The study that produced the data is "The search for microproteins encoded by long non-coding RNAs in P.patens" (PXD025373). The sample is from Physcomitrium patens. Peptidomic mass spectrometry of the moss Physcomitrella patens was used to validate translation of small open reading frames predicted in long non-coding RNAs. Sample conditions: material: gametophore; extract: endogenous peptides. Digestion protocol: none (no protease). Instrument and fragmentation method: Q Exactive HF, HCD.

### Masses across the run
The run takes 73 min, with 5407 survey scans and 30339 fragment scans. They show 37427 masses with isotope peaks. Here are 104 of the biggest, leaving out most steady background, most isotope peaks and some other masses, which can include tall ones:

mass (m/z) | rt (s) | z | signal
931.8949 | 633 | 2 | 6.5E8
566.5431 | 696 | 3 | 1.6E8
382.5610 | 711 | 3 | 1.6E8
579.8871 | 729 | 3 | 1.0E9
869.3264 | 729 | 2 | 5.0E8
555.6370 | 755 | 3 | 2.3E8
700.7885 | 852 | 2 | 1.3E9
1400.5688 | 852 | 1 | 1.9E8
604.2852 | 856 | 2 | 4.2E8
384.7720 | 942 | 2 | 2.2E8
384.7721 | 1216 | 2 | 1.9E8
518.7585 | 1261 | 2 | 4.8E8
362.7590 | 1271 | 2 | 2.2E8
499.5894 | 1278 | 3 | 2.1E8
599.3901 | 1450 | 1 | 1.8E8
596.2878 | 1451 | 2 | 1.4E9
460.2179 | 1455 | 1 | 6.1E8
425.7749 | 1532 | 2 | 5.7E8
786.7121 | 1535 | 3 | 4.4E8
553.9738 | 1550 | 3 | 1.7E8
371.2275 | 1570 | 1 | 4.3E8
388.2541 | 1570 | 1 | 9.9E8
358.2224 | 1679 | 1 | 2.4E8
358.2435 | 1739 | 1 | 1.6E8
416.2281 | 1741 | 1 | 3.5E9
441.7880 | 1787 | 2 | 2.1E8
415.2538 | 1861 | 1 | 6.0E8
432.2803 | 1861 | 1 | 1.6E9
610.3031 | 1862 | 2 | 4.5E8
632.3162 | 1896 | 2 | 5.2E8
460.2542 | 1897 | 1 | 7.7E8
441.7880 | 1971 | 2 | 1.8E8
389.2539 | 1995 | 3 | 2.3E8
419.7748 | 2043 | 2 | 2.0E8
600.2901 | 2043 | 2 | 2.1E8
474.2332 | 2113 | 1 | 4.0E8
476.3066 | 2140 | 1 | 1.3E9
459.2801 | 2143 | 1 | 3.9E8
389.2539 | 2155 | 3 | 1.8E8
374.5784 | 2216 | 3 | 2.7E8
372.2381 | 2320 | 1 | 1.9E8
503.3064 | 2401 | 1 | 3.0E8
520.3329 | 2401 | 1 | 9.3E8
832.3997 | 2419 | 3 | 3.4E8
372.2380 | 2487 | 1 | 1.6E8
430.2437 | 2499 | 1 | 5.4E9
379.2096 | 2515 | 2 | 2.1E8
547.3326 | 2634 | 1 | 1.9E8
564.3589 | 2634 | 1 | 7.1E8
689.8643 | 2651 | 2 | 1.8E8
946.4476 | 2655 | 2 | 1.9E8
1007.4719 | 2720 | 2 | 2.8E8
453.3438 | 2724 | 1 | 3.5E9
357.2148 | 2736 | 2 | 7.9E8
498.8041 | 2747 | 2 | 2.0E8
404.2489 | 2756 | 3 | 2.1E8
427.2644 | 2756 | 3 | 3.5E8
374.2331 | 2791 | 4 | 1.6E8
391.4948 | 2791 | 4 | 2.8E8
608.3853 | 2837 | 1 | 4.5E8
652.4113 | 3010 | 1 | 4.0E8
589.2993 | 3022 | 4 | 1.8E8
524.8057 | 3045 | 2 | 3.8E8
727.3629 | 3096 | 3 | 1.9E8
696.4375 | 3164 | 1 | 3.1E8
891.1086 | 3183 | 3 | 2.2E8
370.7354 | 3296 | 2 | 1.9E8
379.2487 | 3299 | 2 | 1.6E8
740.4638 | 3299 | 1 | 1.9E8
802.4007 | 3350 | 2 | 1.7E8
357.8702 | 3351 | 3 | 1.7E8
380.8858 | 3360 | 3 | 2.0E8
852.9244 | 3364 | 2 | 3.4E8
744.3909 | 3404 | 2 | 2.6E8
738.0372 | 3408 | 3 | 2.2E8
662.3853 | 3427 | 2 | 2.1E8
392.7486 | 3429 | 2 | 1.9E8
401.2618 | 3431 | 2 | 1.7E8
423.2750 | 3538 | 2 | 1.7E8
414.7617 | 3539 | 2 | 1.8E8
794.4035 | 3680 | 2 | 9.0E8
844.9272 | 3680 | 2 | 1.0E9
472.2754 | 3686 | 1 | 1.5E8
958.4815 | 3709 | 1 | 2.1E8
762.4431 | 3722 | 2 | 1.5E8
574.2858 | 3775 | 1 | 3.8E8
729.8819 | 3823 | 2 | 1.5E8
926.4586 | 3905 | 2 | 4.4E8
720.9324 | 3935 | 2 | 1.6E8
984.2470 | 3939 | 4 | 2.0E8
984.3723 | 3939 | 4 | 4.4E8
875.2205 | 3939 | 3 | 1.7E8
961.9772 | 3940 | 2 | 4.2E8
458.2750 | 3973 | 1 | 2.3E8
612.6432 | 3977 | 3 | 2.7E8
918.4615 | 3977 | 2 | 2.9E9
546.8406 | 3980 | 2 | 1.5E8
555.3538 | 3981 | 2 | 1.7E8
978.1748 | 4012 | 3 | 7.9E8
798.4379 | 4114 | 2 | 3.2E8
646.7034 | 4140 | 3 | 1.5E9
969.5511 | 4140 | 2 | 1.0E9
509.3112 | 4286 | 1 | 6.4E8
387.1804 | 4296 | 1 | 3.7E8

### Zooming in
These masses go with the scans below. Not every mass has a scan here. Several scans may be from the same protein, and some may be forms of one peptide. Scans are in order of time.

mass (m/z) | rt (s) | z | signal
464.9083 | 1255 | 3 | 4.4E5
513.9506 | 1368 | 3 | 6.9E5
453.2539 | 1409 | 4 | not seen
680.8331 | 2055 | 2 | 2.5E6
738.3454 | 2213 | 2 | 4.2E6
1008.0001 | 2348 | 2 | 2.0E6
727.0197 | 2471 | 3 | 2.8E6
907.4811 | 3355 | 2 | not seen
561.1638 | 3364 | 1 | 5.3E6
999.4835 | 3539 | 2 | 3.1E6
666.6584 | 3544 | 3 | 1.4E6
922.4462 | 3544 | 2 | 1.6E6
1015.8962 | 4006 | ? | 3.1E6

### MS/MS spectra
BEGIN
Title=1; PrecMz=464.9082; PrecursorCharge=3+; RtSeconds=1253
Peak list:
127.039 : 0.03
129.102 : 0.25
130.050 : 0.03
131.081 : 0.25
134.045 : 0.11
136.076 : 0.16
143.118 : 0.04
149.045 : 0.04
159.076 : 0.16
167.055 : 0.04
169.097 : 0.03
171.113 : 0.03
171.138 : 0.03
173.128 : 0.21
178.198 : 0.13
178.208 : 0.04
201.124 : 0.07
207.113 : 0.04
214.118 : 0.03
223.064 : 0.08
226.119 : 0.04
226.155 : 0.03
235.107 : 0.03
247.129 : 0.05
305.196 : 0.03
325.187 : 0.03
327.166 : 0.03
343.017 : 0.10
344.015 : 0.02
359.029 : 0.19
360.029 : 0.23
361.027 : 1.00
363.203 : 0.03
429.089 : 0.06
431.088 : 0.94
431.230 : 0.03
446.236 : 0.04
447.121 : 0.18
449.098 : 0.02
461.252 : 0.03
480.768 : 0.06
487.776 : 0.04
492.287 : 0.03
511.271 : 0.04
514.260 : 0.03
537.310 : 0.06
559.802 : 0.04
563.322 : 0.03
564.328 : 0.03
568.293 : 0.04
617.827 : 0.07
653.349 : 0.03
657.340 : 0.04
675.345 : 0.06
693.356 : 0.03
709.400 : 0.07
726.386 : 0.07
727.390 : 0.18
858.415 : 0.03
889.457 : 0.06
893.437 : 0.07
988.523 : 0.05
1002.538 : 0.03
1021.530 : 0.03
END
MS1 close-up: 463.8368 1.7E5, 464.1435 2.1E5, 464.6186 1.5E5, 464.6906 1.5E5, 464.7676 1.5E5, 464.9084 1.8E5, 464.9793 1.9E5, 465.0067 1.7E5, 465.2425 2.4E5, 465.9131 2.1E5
Marked peaks: y1 +D (134.05), y2 +L (247.13), y8 (893.44), y9 +K (1021.53), y9^2 (511.27), y10^2 +N (568.29), y11^2 +V (617.83), y12^2 +A (653.35), b2 +SA (159.08), a2 (131.08)
Likeliest peptide: SAVNKGEKQGFLD [0.90]
From: Thylakoid soluble phosphoprotein TSP9 (LOC112293990, A0A7I3YYL0)

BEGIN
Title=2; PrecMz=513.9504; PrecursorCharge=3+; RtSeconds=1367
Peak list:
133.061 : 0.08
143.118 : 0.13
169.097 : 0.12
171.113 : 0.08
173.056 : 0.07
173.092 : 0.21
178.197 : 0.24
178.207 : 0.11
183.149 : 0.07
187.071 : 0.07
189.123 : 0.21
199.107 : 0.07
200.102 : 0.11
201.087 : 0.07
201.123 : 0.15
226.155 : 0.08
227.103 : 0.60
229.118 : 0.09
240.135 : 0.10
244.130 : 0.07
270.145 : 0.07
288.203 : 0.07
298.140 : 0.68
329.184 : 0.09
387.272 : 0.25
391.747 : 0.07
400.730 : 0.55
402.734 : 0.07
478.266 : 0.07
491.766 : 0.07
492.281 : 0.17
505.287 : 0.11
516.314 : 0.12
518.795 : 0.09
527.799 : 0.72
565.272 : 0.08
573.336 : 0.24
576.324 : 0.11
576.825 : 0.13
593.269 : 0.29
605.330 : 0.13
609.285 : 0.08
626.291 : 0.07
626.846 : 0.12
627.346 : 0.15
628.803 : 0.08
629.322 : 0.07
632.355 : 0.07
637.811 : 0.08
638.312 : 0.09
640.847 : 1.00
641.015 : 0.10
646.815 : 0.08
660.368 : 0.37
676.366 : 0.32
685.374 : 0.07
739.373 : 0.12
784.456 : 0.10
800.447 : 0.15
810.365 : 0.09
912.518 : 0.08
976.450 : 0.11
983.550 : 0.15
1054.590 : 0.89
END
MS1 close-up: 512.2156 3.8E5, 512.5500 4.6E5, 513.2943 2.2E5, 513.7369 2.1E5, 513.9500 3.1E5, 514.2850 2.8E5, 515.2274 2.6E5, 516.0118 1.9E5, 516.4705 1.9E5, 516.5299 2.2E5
Marked peaks: y2 +VA (189.12), b3 +KAE (329.18), b7 (784.46), b9 +GA (912.52), b10 +A (983.55), b10^2 (492.28), b11 +A (1054.59), b11^2 (527.80), b12^2 +P (576.32), b13^2 +E (640.85), b14^2 +A (676.37), y2-18 (171.11), b11-18^2 (518.80), GAA internal (200.10), AAP internal (240.14), APE internal (298.14), b12^2 M+1 (576.83)
Likeliest peptide: KAEKVEVGAAAPEAVA [0.98]
From: MBD domain-containing protein (PHYPA_013491, A0A2K1JXW3)

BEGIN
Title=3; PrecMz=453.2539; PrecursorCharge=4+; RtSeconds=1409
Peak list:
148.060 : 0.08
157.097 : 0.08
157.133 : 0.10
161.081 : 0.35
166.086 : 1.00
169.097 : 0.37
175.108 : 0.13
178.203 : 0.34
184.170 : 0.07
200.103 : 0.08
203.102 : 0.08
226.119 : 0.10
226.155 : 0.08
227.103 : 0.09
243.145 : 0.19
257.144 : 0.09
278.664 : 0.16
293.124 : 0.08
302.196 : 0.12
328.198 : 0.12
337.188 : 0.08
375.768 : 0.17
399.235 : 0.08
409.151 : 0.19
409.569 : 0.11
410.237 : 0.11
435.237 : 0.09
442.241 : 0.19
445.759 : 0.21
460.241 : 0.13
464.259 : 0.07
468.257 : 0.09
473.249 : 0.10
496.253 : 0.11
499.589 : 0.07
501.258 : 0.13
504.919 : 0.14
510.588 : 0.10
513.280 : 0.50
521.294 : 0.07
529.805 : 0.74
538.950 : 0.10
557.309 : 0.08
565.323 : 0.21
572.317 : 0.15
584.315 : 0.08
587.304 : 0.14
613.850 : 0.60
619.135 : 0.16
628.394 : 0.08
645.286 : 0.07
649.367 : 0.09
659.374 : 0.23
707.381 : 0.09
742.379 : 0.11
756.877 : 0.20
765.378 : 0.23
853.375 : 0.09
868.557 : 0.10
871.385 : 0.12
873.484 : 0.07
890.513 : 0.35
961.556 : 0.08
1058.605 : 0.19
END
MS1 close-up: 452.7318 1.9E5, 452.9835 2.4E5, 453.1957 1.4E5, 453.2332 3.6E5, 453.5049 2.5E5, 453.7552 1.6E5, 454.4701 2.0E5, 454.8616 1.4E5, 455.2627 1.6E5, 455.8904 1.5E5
Marked peaks: y8 (890.51), y8^2 (445.76), y9 +A (961.56), y10 +P (1058.61), y10^2 (529.81), y11^2 +A (565.32), y12^2 +P (613.85), y12^3 (409.57), y13^2 +A (649.37), b5 (442.24), b6 +A (513.28), b6^2 (257.14), b7 +A (584.32), y8-17 (873.48), y10-17^2 (521.29), b6-17 (496.25), GAA internal (200.10), KGAA internal (328.20), APAP internal (337.19)
Likeliest peptide: ANKGAAAPAPAPKKSGFNL [0.90]
From: Thylakoid soluble phosphoprotein TSP9 (LOC112293990, A0A7I3YYL0)

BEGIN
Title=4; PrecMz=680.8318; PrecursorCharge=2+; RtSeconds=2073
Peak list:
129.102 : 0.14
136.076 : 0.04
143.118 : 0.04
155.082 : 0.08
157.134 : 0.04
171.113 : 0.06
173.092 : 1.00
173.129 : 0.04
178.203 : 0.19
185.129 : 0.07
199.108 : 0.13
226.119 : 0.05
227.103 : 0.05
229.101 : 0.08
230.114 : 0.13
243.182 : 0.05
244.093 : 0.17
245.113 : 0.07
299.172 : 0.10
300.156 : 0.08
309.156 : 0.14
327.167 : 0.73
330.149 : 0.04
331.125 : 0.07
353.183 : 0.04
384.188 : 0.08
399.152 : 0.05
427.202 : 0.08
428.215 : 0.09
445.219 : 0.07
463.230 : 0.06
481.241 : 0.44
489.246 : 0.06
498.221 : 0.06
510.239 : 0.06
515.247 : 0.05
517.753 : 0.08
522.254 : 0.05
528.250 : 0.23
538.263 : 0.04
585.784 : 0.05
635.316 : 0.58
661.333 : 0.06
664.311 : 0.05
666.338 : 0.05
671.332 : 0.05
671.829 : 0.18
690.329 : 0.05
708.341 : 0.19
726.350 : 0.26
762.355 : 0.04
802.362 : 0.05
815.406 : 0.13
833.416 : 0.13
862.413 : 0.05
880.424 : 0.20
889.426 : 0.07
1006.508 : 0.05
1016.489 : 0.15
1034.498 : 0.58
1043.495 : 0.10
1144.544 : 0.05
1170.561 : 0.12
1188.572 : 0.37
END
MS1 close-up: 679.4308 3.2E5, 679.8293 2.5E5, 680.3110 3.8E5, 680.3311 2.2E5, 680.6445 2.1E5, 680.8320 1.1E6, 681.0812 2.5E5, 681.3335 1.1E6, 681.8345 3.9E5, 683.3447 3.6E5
Marked peaks: y2 +PG (173.09), y3 +G (230.11), y4 +P (327.17), y5 +G (384.19), y6 +P (481.24), y7 +G (538.26), y8 +P (635.32), y10 +PT (833.42), b2 +TP (199.11), b3 +T (300.16), b5 +PM (528.25), b7 +PT (726.35), b9 +PG (880.42), b11 +PG (1034.50), b13 +PG (1188.57), y2-18 (155.08), y4-18 (309.16), y10-18 (815.41), y12-18 (1043.50), y13-18 (1144.54), b5-18 (510.24), b7-18 (708.34), b9-18 (862.41), b11-18 (1016.49), b13-18 (1170.56), a2 (171.11), a11 (1006.51), p-18^2 (671.83), PM internal (229.10), TPM internal (330.15), PTPG internal (353.18), PTPM internal (427.20), PGPGPG internal (463.23)
Likeliest peptide: TPTPMPTPGPGPGPG [0.99]
From: Uncharacterized protein (LOC112275091, A0A2K1IN77)

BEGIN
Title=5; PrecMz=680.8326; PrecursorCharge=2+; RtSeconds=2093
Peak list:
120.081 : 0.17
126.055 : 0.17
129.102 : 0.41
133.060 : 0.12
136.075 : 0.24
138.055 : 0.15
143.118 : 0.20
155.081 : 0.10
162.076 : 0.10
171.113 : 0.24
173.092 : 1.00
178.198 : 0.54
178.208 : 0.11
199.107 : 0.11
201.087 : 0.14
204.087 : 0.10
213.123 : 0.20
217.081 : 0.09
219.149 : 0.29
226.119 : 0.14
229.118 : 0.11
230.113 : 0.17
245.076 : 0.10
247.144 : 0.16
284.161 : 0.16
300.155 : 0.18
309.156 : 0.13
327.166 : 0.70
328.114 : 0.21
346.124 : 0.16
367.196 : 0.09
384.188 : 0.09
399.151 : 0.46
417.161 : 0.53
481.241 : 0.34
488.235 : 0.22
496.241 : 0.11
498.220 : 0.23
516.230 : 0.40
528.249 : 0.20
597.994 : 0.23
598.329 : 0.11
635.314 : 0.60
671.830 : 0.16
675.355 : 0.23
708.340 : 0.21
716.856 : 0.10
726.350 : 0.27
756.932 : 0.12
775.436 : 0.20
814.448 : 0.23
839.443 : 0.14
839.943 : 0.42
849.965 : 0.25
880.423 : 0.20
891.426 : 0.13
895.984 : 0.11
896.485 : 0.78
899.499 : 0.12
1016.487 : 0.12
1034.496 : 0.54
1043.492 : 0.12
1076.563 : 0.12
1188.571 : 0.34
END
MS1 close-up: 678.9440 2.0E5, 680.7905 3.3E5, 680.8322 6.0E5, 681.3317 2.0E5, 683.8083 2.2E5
Same precursor as scan 4 and at about the same time. Recurring here: that scan's b11, b13, y2, y3, y4, y5, y6 and y8.
Marked peaks: y2 +PG (173.09), y3 +G (230.11), y4 +P (327.17), y5 +G (384.19), y6 +P (481.24), y8 +PG (635.31), b2 +TP (199.11), b3 +T (300.16), b5 +PM (528.25), b7 +PT (726.35), b9 +PG (880.42), b11 +PG (1034.50), b13 +PG (1188.57), y2-18 (155.08), y4-18 (309.16), y12-18 (1043.49), b7-18 (708.34), b11-18 (1016.49), a2 (171.11), p-18^2 (671.83)
Likeliest peptide: TPTPMPTPGPGPGPG [0.99]
From: Uncharacterized protein (LOC112275091, A0A2K1IN77)

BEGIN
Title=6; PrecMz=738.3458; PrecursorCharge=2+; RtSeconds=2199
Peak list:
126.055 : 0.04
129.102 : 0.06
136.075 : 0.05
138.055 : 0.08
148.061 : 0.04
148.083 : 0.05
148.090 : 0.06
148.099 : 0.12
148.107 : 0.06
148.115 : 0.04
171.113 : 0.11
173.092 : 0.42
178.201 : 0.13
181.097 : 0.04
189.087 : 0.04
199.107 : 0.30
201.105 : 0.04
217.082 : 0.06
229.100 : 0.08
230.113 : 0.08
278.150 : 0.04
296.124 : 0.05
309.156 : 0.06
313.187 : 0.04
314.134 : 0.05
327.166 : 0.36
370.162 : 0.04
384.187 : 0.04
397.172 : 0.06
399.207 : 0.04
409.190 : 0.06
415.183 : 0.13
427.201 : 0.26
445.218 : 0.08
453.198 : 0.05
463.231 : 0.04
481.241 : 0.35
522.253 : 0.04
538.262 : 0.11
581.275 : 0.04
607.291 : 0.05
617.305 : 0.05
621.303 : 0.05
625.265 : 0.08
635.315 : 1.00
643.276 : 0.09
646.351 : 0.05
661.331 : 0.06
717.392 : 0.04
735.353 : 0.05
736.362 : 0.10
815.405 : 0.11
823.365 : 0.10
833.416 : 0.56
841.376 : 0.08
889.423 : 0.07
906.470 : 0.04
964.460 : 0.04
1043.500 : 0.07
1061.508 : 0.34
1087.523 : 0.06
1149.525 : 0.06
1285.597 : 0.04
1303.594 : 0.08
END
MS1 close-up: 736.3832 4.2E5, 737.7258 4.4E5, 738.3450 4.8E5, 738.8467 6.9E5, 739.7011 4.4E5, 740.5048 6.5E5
Against scan 5, this peptide measures about 115.03 Da heavier. Recurring here: that scan's y2, y3, y4, y5, y6 and y8. Moved by the same mass: that scan's b2 to 314.13 (b3 here), b3 to 415.18 (b4 here), b5 to 643.28 (b6 here), b7 to 841.38 (b8 here), b11 to 1149.53 (b12 here).
Marked peaks: y2 +PG (173.09), y3 +G (230.11), y4 +P (327.17), y5 +G (384.19), y6 +P (481.24), y7 +G (538.26), y8 +P (635.32), y9 +T (736.36), y10 +P (833.42), y11 +M (964.46), y12 +P (1061.51), b2 +DT (217.08), b3 +P (314.13), b4 +T (415.18), b6 +PM (643.28), b8 +PT (841.38), b12 (1149.53), b14 +PG (1303.59), y4-18 (309.16), y10-18 (815.41), y12-18 (1043.50), b3-18 (296.12), b4-18 (397.17), b6-18 (625.27), b8-18 (823.37), b14-18 (1285.60), a2 (189.09), TP-28 internal (171.11), TP-18 internal (181.10), TP internal (199.11), PM-28 internal (201.11), PM internal (229.10), PTPM internal (427.20), PGPGPG internal (463.23), PMPTPG internal (581.28)
Likeliest peptide: DTPTPMPTPGPGPGPG [0.99]
From: Uncharacterized protein (LOC112275091, A0A2K1IN77)

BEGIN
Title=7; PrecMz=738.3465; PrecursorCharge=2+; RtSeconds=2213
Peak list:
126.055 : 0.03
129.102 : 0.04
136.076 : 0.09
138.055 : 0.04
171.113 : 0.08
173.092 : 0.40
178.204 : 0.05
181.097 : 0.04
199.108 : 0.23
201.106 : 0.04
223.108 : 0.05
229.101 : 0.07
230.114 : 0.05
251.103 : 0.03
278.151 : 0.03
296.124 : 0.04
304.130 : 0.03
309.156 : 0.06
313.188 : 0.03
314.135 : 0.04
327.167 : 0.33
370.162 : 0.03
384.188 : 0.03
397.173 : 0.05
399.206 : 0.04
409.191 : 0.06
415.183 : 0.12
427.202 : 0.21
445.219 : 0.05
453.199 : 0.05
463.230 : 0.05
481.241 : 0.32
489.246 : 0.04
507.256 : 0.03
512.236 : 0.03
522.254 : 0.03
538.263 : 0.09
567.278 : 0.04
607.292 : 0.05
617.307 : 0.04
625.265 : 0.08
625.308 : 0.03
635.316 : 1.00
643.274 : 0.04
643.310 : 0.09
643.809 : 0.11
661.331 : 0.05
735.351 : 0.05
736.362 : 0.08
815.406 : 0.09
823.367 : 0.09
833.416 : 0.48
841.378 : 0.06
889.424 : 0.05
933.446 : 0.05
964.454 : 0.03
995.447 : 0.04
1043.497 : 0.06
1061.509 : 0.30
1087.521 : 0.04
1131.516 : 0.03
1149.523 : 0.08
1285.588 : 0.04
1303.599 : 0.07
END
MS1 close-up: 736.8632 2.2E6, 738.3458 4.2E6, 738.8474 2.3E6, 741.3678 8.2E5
Same precursor as scan 6 and at about the same time. Shared peaks include scan 6's y5, y6, y7, y8, y9, y10, y11 and y12.
Marked peaks: y2 +PG (173.09), y3 +G (230.11), y4 +P (327.17), y5 +G (384.19), y6 +P (481.24), y7 +G (538.26), y8 +P (635.32), y9 +T (736.36), y10 +P (833.42), y11 +M (964.45), y12 +P (1061.51), b3 +DTP (314.14), b4 +T (415.18), b5 +P (512.24), b6 +M (643.27), b8 +PT (841.38), b10 +PG (995.45), b12 +PG (1149.52), b14 +PG (1303.60), y4-18 (309.16), y10-18 (815.41), y12-18 (1043.50), b3-18 (296.12), b4-18 (397.17), b6-18 (625.27), b8-18 (823.37), b12-18 (1131.52), b14-18 (1285.59), TP-28 internal (171.11), TP-18 internal (181.10), TP internal (199.11), PM-28 internal (201.11), PM internal (229.10), PTPM internal (427.20), PGPGPG internal (463.23), PTPGPG internal (507.26)
Likeliest peptide: DTPTPMPTPGPGPGPG [0.99]
From: Uncharacterized protein (LOC112275091, A0A2K1IN77)

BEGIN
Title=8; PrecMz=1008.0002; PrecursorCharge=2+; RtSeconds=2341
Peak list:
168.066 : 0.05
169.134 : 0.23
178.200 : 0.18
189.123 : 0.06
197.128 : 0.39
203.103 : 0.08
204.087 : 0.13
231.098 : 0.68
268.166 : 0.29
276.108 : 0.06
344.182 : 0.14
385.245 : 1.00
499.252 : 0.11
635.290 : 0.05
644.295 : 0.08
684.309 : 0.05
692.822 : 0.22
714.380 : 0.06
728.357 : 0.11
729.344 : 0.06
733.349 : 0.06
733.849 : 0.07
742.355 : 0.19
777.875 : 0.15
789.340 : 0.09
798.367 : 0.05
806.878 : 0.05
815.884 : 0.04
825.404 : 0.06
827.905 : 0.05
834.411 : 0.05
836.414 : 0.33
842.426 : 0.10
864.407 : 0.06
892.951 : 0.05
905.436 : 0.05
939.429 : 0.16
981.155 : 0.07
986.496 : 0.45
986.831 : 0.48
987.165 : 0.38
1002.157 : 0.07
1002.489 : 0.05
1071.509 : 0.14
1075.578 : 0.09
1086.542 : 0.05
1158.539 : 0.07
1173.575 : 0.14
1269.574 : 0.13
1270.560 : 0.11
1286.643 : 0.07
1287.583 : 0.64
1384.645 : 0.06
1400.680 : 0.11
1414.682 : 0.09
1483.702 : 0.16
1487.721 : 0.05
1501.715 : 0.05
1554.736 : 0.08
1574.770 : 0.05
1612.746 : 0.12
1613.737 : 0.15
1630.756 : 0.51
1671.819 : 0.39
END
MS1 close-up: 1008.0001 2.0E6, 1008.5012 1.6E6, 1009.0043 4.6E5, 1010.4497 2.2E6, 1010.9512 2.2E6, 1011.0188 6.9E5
Marked peaks: y2 +AV (189.12), y4 +PV (385.25), y10 (1086.54), y11 +S (1173.58), y14 +SNL (1487.72), y15 +S (1574.77), y16 +P (1671.82), y16^2 (836.41), y17^2 +I (892.95), b2 +TE (231.10), b3 +I (344.18), b7 (729.34), b8 +L (842.43), b13 (1414.68), b14 +S (1501.72), b15 +E (1630.76), b15^2 (815.88), b16^2 +P (864.41), y16-17^2 (827.91), b8-17 (825.40), b14-18 (1483.70), b14-18^2 (742.36), b15-18 (1612.75), b15-17 (1613.74), b15-18^2 (806.88), b17-17^2 (905.44), a2 (203.10), PV-28 internal (169.13), PV internal (197.13), PVA internal (268.17), PSSNL internal (499.25)
Likeliest peptide: TEIPSSNLSKDNQSEPVAV [0.99]
From: AAA+ ATPase domain-containing protein (LOC112273390, A0A2K1IU65)

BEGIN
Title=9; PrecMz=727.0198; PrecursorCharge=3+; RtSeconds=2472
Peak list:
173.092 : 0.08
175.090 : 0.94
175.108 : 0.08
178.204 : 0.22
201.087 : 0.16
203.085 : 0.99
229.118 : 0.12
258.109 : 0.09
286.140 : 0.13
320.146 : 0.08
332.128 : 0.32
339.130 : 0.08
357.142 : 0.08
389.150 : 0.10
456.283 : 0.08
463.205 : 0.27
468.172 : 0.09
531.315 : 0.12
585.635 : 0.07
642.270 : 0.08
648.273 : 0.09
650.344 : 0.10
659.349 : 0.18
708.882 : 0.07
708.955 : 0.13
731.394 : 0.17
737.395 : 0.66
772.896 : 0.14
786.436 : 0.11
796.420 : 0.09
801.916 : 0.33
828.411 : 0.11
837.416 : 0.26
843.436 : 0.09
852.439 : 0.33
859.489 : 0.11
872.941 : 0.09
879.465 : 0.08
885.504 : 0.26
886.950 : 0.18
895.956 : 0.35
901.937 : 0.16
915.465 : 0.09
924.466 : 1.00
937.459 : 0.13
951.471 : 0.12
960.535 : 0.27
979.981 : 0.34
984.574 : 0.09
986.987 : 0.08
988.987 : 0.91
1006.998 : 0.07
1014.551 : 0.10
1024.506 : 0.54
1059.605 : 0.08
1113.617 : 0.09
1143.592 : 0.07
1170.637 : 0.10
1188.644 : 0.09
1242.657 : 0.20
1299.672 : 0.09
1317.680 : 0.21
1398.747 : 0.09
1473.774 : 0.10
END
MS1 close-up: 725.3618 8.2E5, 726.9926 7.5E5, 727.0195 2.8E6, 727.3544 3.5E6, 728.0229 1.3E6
Marked peaks: y2 +VG (175.11), y5 +KVE (531.32), y7 +AE (731.39), y8 +K (859.49), y9 +T (960.54), y10 +V (1059.61), y11 +E (1188.64), y12 +E (1317.68), y12^2 (659.35), y13^2 +V (708.88), y14 +G (1473.77), y14^2 (737.40), y15^2 +E (801.92), y16^2 +T (852.44), y17^2 +S (895.96), y18^2 +G (924.47), y19^2 +E (988.99), y20^2 +A (1024.51), b2 +MA (203.09), b3 +E (332.13), b4 +G (389.15), y3-18 (286.14), y11-18 (1170.64), y12-18 (1299.67), y12-18^2 (650.34), y13-18 (1398.75), y16-18^2 (843.44), y17-18^2 (886.95), y18-18^2 (915.47), y19-18^2 (979.98), a2 (175.09), AE-28 internal (173.09), AE internal (201.09), VE internal (229.12), AEG internal (258.11), KVEV internal (456.28)
Likeliest peptide: MAEGSTEGVEEVTKAEKVEVG [0.99]
From: MBD domain-containing protein (PHYPA_013491, A0A2K1JXW3)

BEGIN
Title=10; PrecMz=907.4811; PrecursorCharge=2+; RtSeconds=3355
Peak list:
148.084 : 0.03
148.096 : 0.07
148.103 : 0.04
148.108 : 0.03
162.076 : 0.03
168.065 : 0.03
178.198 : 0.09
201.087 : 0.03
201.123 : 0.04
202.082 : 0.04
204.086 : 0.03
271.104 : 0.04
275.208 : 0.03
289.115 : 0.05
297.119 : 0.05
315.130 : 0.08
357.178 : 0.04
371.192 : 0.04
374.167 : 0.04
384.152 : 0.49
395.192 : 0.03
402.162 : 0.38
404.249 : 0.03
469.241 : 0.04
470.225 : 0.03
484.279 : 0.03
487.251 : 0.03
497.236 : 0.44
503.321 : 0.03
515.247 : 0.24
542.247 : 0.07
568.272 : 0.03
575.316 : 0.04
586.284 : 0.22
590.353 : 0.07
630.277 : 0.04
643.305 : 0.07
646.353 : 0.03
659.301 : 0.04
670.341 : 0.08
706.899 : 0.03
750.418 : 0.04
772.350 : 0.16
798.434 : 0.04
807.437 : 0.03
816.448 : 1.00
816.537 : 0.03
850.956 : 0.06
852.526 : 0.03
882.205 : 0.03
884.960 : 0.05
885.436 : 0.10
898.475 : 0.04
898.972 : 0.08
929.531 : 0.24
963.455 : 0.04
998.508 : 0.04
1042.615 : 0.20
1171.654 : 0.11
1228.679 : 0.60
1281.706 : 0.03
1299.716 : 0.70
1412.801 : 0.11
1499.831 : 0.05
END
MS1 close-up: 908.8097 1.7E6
Marked peaks: y2 +KK (275.21), y3 +E (404.25), y4 +V (503.32), y5 +S (590.35), y7 +PE (816.45), y8 +I (929.53), y9 +L (1042.62), y10 +E (1171.65), y11 +G (1228.68), y12 +A (1299.72), y13 +I (1412.80), y13^2 (706.90), y14 +S (1499.83), y14^2 (750.42), y15^2 +N (807.44), y16^2 +S (850.96), b2 +(ac)-AS (201.09), b3 +N (315.13), b4 +S (402.16), b5 +I (515.25), b6 +A (586.28), b7 +G (643.31), b8 +E (772.35), b9 +L (885.44), b10 +I (998.51), y7-18 (798.43), y12-18 (1281.71), b3-18 (297.12), b4-18 (384.15), b5-18 (497.24), b6-18 (568.27), a4 (374.17), a5 (487.25), p-18^2 (898.48), p-17^2 (898.97), SI internal (201.12), SN internal (202.08), SNS-18 internal (271.10), SNS internal (289.12), IAGE internal (371.19), PESVE internal (542.25), PESVEK internal (670.34)
Likeliest peptide: (ac)-ASNSIAGELIPESVEKK [0.99]
From: Uncharacterized protein (LOC112274184, A0A2K1IRC2)

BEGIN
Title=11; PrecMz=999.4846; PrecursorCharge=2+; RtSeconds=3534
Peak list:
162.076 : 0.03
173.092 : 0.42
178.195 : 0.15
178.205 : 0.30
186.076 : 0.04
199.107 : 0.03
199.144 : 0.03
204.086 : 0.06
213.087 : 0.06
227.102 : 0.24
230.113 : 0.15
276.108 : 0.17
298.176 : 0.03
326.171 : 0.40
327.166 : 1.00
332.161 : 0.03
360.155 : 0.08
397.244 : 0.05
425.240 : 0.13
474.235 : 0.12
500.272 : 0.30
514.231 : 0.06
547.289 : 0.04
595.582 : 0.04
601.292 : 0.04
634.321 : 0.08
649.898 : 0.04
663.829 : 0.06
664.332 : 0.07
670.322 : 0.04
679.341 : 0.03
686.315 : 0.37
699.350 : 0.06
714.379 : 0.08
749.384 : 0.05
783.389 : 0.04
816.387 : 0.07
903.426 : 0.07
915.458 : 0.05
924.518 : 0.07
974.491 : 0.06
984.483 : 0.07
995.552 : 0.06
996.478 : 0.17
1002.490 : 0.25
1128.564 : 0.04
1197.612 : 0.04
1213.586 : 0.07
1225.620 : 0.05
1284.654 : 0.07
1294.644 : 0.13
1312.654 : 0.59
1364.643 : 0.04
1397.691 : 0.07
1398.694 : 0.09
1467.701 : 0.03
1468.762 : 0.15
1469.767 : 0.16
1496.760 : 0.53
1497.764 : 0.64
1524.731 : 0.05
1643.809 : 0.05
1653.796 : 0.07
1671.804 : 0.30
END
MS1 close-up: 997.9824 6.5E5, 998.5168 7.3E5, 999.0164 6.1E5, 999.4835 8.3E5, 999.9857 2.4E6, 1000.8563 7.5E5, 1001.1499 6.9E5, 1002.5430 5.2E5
Marked peaks: y2 +PG (173.09), y3 +G (230.11), y4 +P (327.17), y5 +F (474.24), y7 +PD (686.32), y11 (996.48), y15 (1364.64), b7 (634.32), b10 +PGD (903.43), b11 +V (1002.49), b14 +PGG (1213.59), b15 +V (1312.65), b17 +PD (1524.73), b18 +F (1671.80), b11-18 (984.48), b15-18 (1294.64), b18-18 (1653.80), a11 (974.49), a15 (1284.65), a18 (1643.81), PT internal (199.11), PD internal (213.09), PDF internal (360.16), PDFPG internal (514.23), PPGPPT internal (547.29)
Likeliest peptide: SPPGPPTPGDVPGGVPDFPGPG [0.90]
From: Uncharacterized protein (LOC112275091, A0A2K1IN77)
Likely also present: SREVELPIASDEAVPEVVG, 2+, precursor 998.52. Ions: y5 (500.27), b5 (601.29), b6 (714.38), b8 (924.52), b9 (995.55), b11 (1197.61), b13 (1397.69), b14 (1496.76)

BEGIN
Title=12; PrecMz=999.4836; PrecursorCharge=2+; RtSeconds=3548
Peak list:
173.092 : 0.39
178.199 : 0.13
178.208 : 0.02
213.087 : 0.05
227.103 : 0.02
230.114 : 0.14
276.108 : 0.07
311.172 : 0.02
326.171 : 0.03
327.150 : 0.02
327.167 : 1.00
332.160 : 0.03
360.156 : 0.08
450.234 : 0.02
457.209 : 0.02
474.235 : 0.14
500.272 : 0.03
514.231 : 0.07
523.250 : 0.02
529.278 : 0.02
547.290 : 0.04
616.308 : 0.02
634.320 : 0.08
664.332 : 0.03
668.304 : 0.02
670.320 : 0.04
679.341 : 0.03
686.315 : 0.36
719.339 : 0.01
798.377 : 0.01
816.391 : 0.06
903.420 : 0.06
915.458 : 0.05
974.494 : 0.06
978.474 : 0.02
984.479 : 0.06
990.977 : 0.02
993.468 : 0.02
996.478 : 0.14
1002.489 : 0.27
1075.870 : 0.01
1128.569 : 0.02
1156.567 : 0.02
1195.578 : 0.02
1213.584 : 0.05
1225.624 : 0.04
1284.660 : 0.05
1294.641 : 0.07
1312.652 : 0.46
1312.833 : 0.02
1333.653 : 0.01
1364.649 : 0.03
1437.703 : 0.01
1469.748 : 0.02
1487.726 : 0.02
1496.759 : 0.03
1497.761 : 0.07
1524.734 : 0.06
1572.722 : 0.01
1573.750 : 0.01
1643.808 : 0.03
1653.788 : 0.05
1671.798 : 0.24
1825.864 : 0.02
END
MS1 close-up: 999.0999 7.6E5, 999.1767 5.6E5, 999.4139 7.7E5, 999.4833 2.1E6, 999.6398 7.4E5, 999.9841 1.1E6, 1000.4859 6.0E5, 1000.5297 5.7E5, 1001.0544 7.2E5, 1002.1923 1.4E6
The same precursor as scan 11 and at about the same time. Shared peaks include scan 11's b18, y2, y3, y4, y5, y7, y11 and y15.
Marked peaks: y2 +PG (173.09), y3 +G (230.11), y4 +P (327.17), y5 +F (474.24), y7 +PD (686.32), y11 (996.48), y15 (1364.65), b7 (634.32), b10 +PGD (903.42), b11 +V (1002.49), b13 +PG (1156.57), b14 +G (1213.58), b15 +V (1312.65), b17 +PD (1524.73), b18 +F (1671.80), b20 +PG (1825.86), y7-18 (668.30), y11-18 (978.47), b7-18 (616.31), b11-18 (984.48), b14-18 (1195.58), b15-18 (1294.64), b18-18 (1653.79), a11 (974.49), a13 (1128.57), a15 (1284.66), a18 (1643.81), p-17^2 (990.98), PD internal (213.09), VPGG internal (311.17), PDF internal (360.16), PGPPT internal (450.23), PDFP internal (457.21), PDFPG internal (514.23), PGDVPG internal (523.25), PPGPPT internal (547.29)
Likeliest peptide: SPPGPPTPGDVPGGVPDFPGPG [0.90]
From: Uncharacterized protein (LOC112275091, A0A2K1IN77)

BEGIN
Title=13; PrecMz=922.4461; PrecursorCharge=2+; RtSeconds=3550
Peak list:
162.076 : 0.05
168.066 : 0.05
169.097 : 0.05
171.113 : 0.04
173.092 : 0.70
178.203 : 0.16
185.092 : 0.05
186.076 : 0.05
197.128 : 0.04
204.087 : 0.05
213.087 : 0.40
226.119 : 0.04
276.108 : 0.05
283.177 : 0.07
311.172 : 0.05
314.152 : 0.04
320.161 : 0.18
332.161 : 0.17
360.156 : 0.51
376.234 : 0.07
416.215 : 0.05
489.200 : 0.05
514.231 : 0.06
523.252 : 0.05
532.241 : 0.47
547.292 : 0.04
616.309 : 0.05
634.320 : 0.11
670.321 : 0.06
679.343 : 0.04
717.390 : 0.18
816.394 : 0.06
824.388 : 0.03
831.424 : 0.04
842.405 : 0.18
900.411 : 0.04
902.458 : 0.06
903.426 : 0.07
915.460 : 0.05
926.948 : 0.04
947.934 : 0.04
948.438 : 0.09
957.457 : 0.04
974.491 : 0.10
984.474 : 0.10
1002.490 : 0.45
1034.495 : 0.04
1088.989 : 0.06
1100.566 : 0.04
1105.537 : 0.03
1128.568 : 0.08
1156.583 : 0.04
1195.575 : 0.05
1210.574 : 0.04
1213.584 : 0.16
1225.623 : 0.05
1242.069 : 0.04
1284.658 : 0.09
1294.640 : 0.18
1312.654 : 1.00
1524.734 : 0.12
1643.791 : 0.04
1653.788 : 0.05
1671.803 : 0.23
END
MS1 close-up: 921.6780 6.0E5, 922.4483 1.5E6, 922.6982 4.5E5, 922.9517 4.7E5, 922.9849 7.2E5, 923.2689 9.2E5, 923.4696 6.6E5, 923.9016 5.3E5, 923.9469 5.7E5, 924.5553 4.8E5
Relative to scan 12, the neutral mass is about 154.08 Da lighter. The peaks in common include scan 12's b7, b10, b11, b14, b15, b17, b18 and y2. Moved by the same mass: that scan's y5 to 320.16 (y3 here), y7 to 532.24 (y5 here), y11 to 842.41 (y9 here), y15 to 1210.57 (y13 here).
Marked peaks: y2 +PG (173.09), y3 +F (320.16), y5 +PD (532.24), y9 (842.41), y13 (1210.57), b2 +SP (185.09), b7 (634.32), b10 +PGD (903.43), b11 +V (1002.49), b14 +PGG (1213.58), b15 +V (1312.65), b17 +PD (1524.73), b18 +F (1671.80), y5-18 (514.23), y7-18 (670.32), y9-18 (824.39), b7-18 (616.31), b11-18 (984.47), b14-18 (1195.58), b15-18 (1294.64), b18-18 (1653.79), a11 (974.49), a15 (1284.66), VP internal (197.13), PD internal (213.09), VPGG internal (311.17), PDF internal (360.16), PGDVPG internal (523.25)
Likeliest peptide: SPPGPPTPGDVPGGVPDFPG [0.90]
From: Uncharacterized protein (LOC112275091, A0A2K1IN77)

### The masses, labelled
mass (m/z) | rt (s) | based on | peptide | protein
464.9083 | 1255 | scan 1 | SAVNKGEKQGFLD | Thylakoid soluble phosphoprotein TSP9 (A0A7I3YYL0)
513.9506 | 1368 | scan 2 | KAEKVEVGAAAPEAVA | MBD domain-containing protein (A0A2K1JXW3)
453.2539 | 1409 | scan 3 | ANKGAAAPAPAPKKSGFNL | Thylakoid soluble phosphoprotein TSP9 (A0A7I3YYL0)
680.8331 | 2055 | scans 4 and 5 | TPTPMPTPGPGPGPG | Uncharacterized protein (A0A2K1IN77)
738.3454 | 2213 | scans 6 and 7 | DTPTPMPTPGPGPGPG | Uncharacterized protein (A0A2K1IN77)
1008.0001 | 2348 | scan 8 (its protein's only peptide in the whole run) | TEIPSSNLSKDNQSEPVAV | AAA+ ATPase domain-containing protein (A0A2K1IU65) (rests on one peptide)
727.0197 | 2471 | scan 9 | MAEGSTEGVEEVTKAEKVEVG | MBD domain-containing protein (A0A2K1JXW3)
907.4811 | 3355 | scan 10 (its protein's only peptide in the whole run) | (ac)-ASNSIAGELIPESVEKK | Uncharacterized protein (A0A2K1IRC2) (rests on one peptide)
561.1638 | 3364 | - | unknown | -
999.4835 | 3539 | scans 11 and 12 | SPPGPPTPGDVPGGVPDFPGPG | Uncharacterized protein (A0A2K1IN77)
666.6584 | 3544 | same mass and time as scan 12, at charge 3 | SPPGPPTPGDVPGGVPDFPGPG | Uncharacterized protein (A0A2K1IN77)
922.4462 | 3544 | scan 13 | SPPGPPTPGDVPGGVPDFPG | Uncharacterized protein (A0A2K1IN77)
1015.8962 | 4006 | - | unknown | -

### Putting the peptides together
- Scans 1 and 3: 2 peptides of Thylakoid soluble phosphoprotein TSP9 (LOC112293990, A0A7I3YYL0). These scans cover residues 110-122 and 156-174 of its 178 residues.
- Scans 2 and 9: 2 peptides of MBD domain-containing protein (PHYPA_013491, A0A2K1JXW3). These scans cover residues 424-452 of its 452 residues.
- Scans 4, 5, 6, 7, 11, 12 and 13: 4 peptides of Uncharacterized protein (LOC112275091, A0A2K1IN77). These scans cover residues 344-381 of its 384 residues.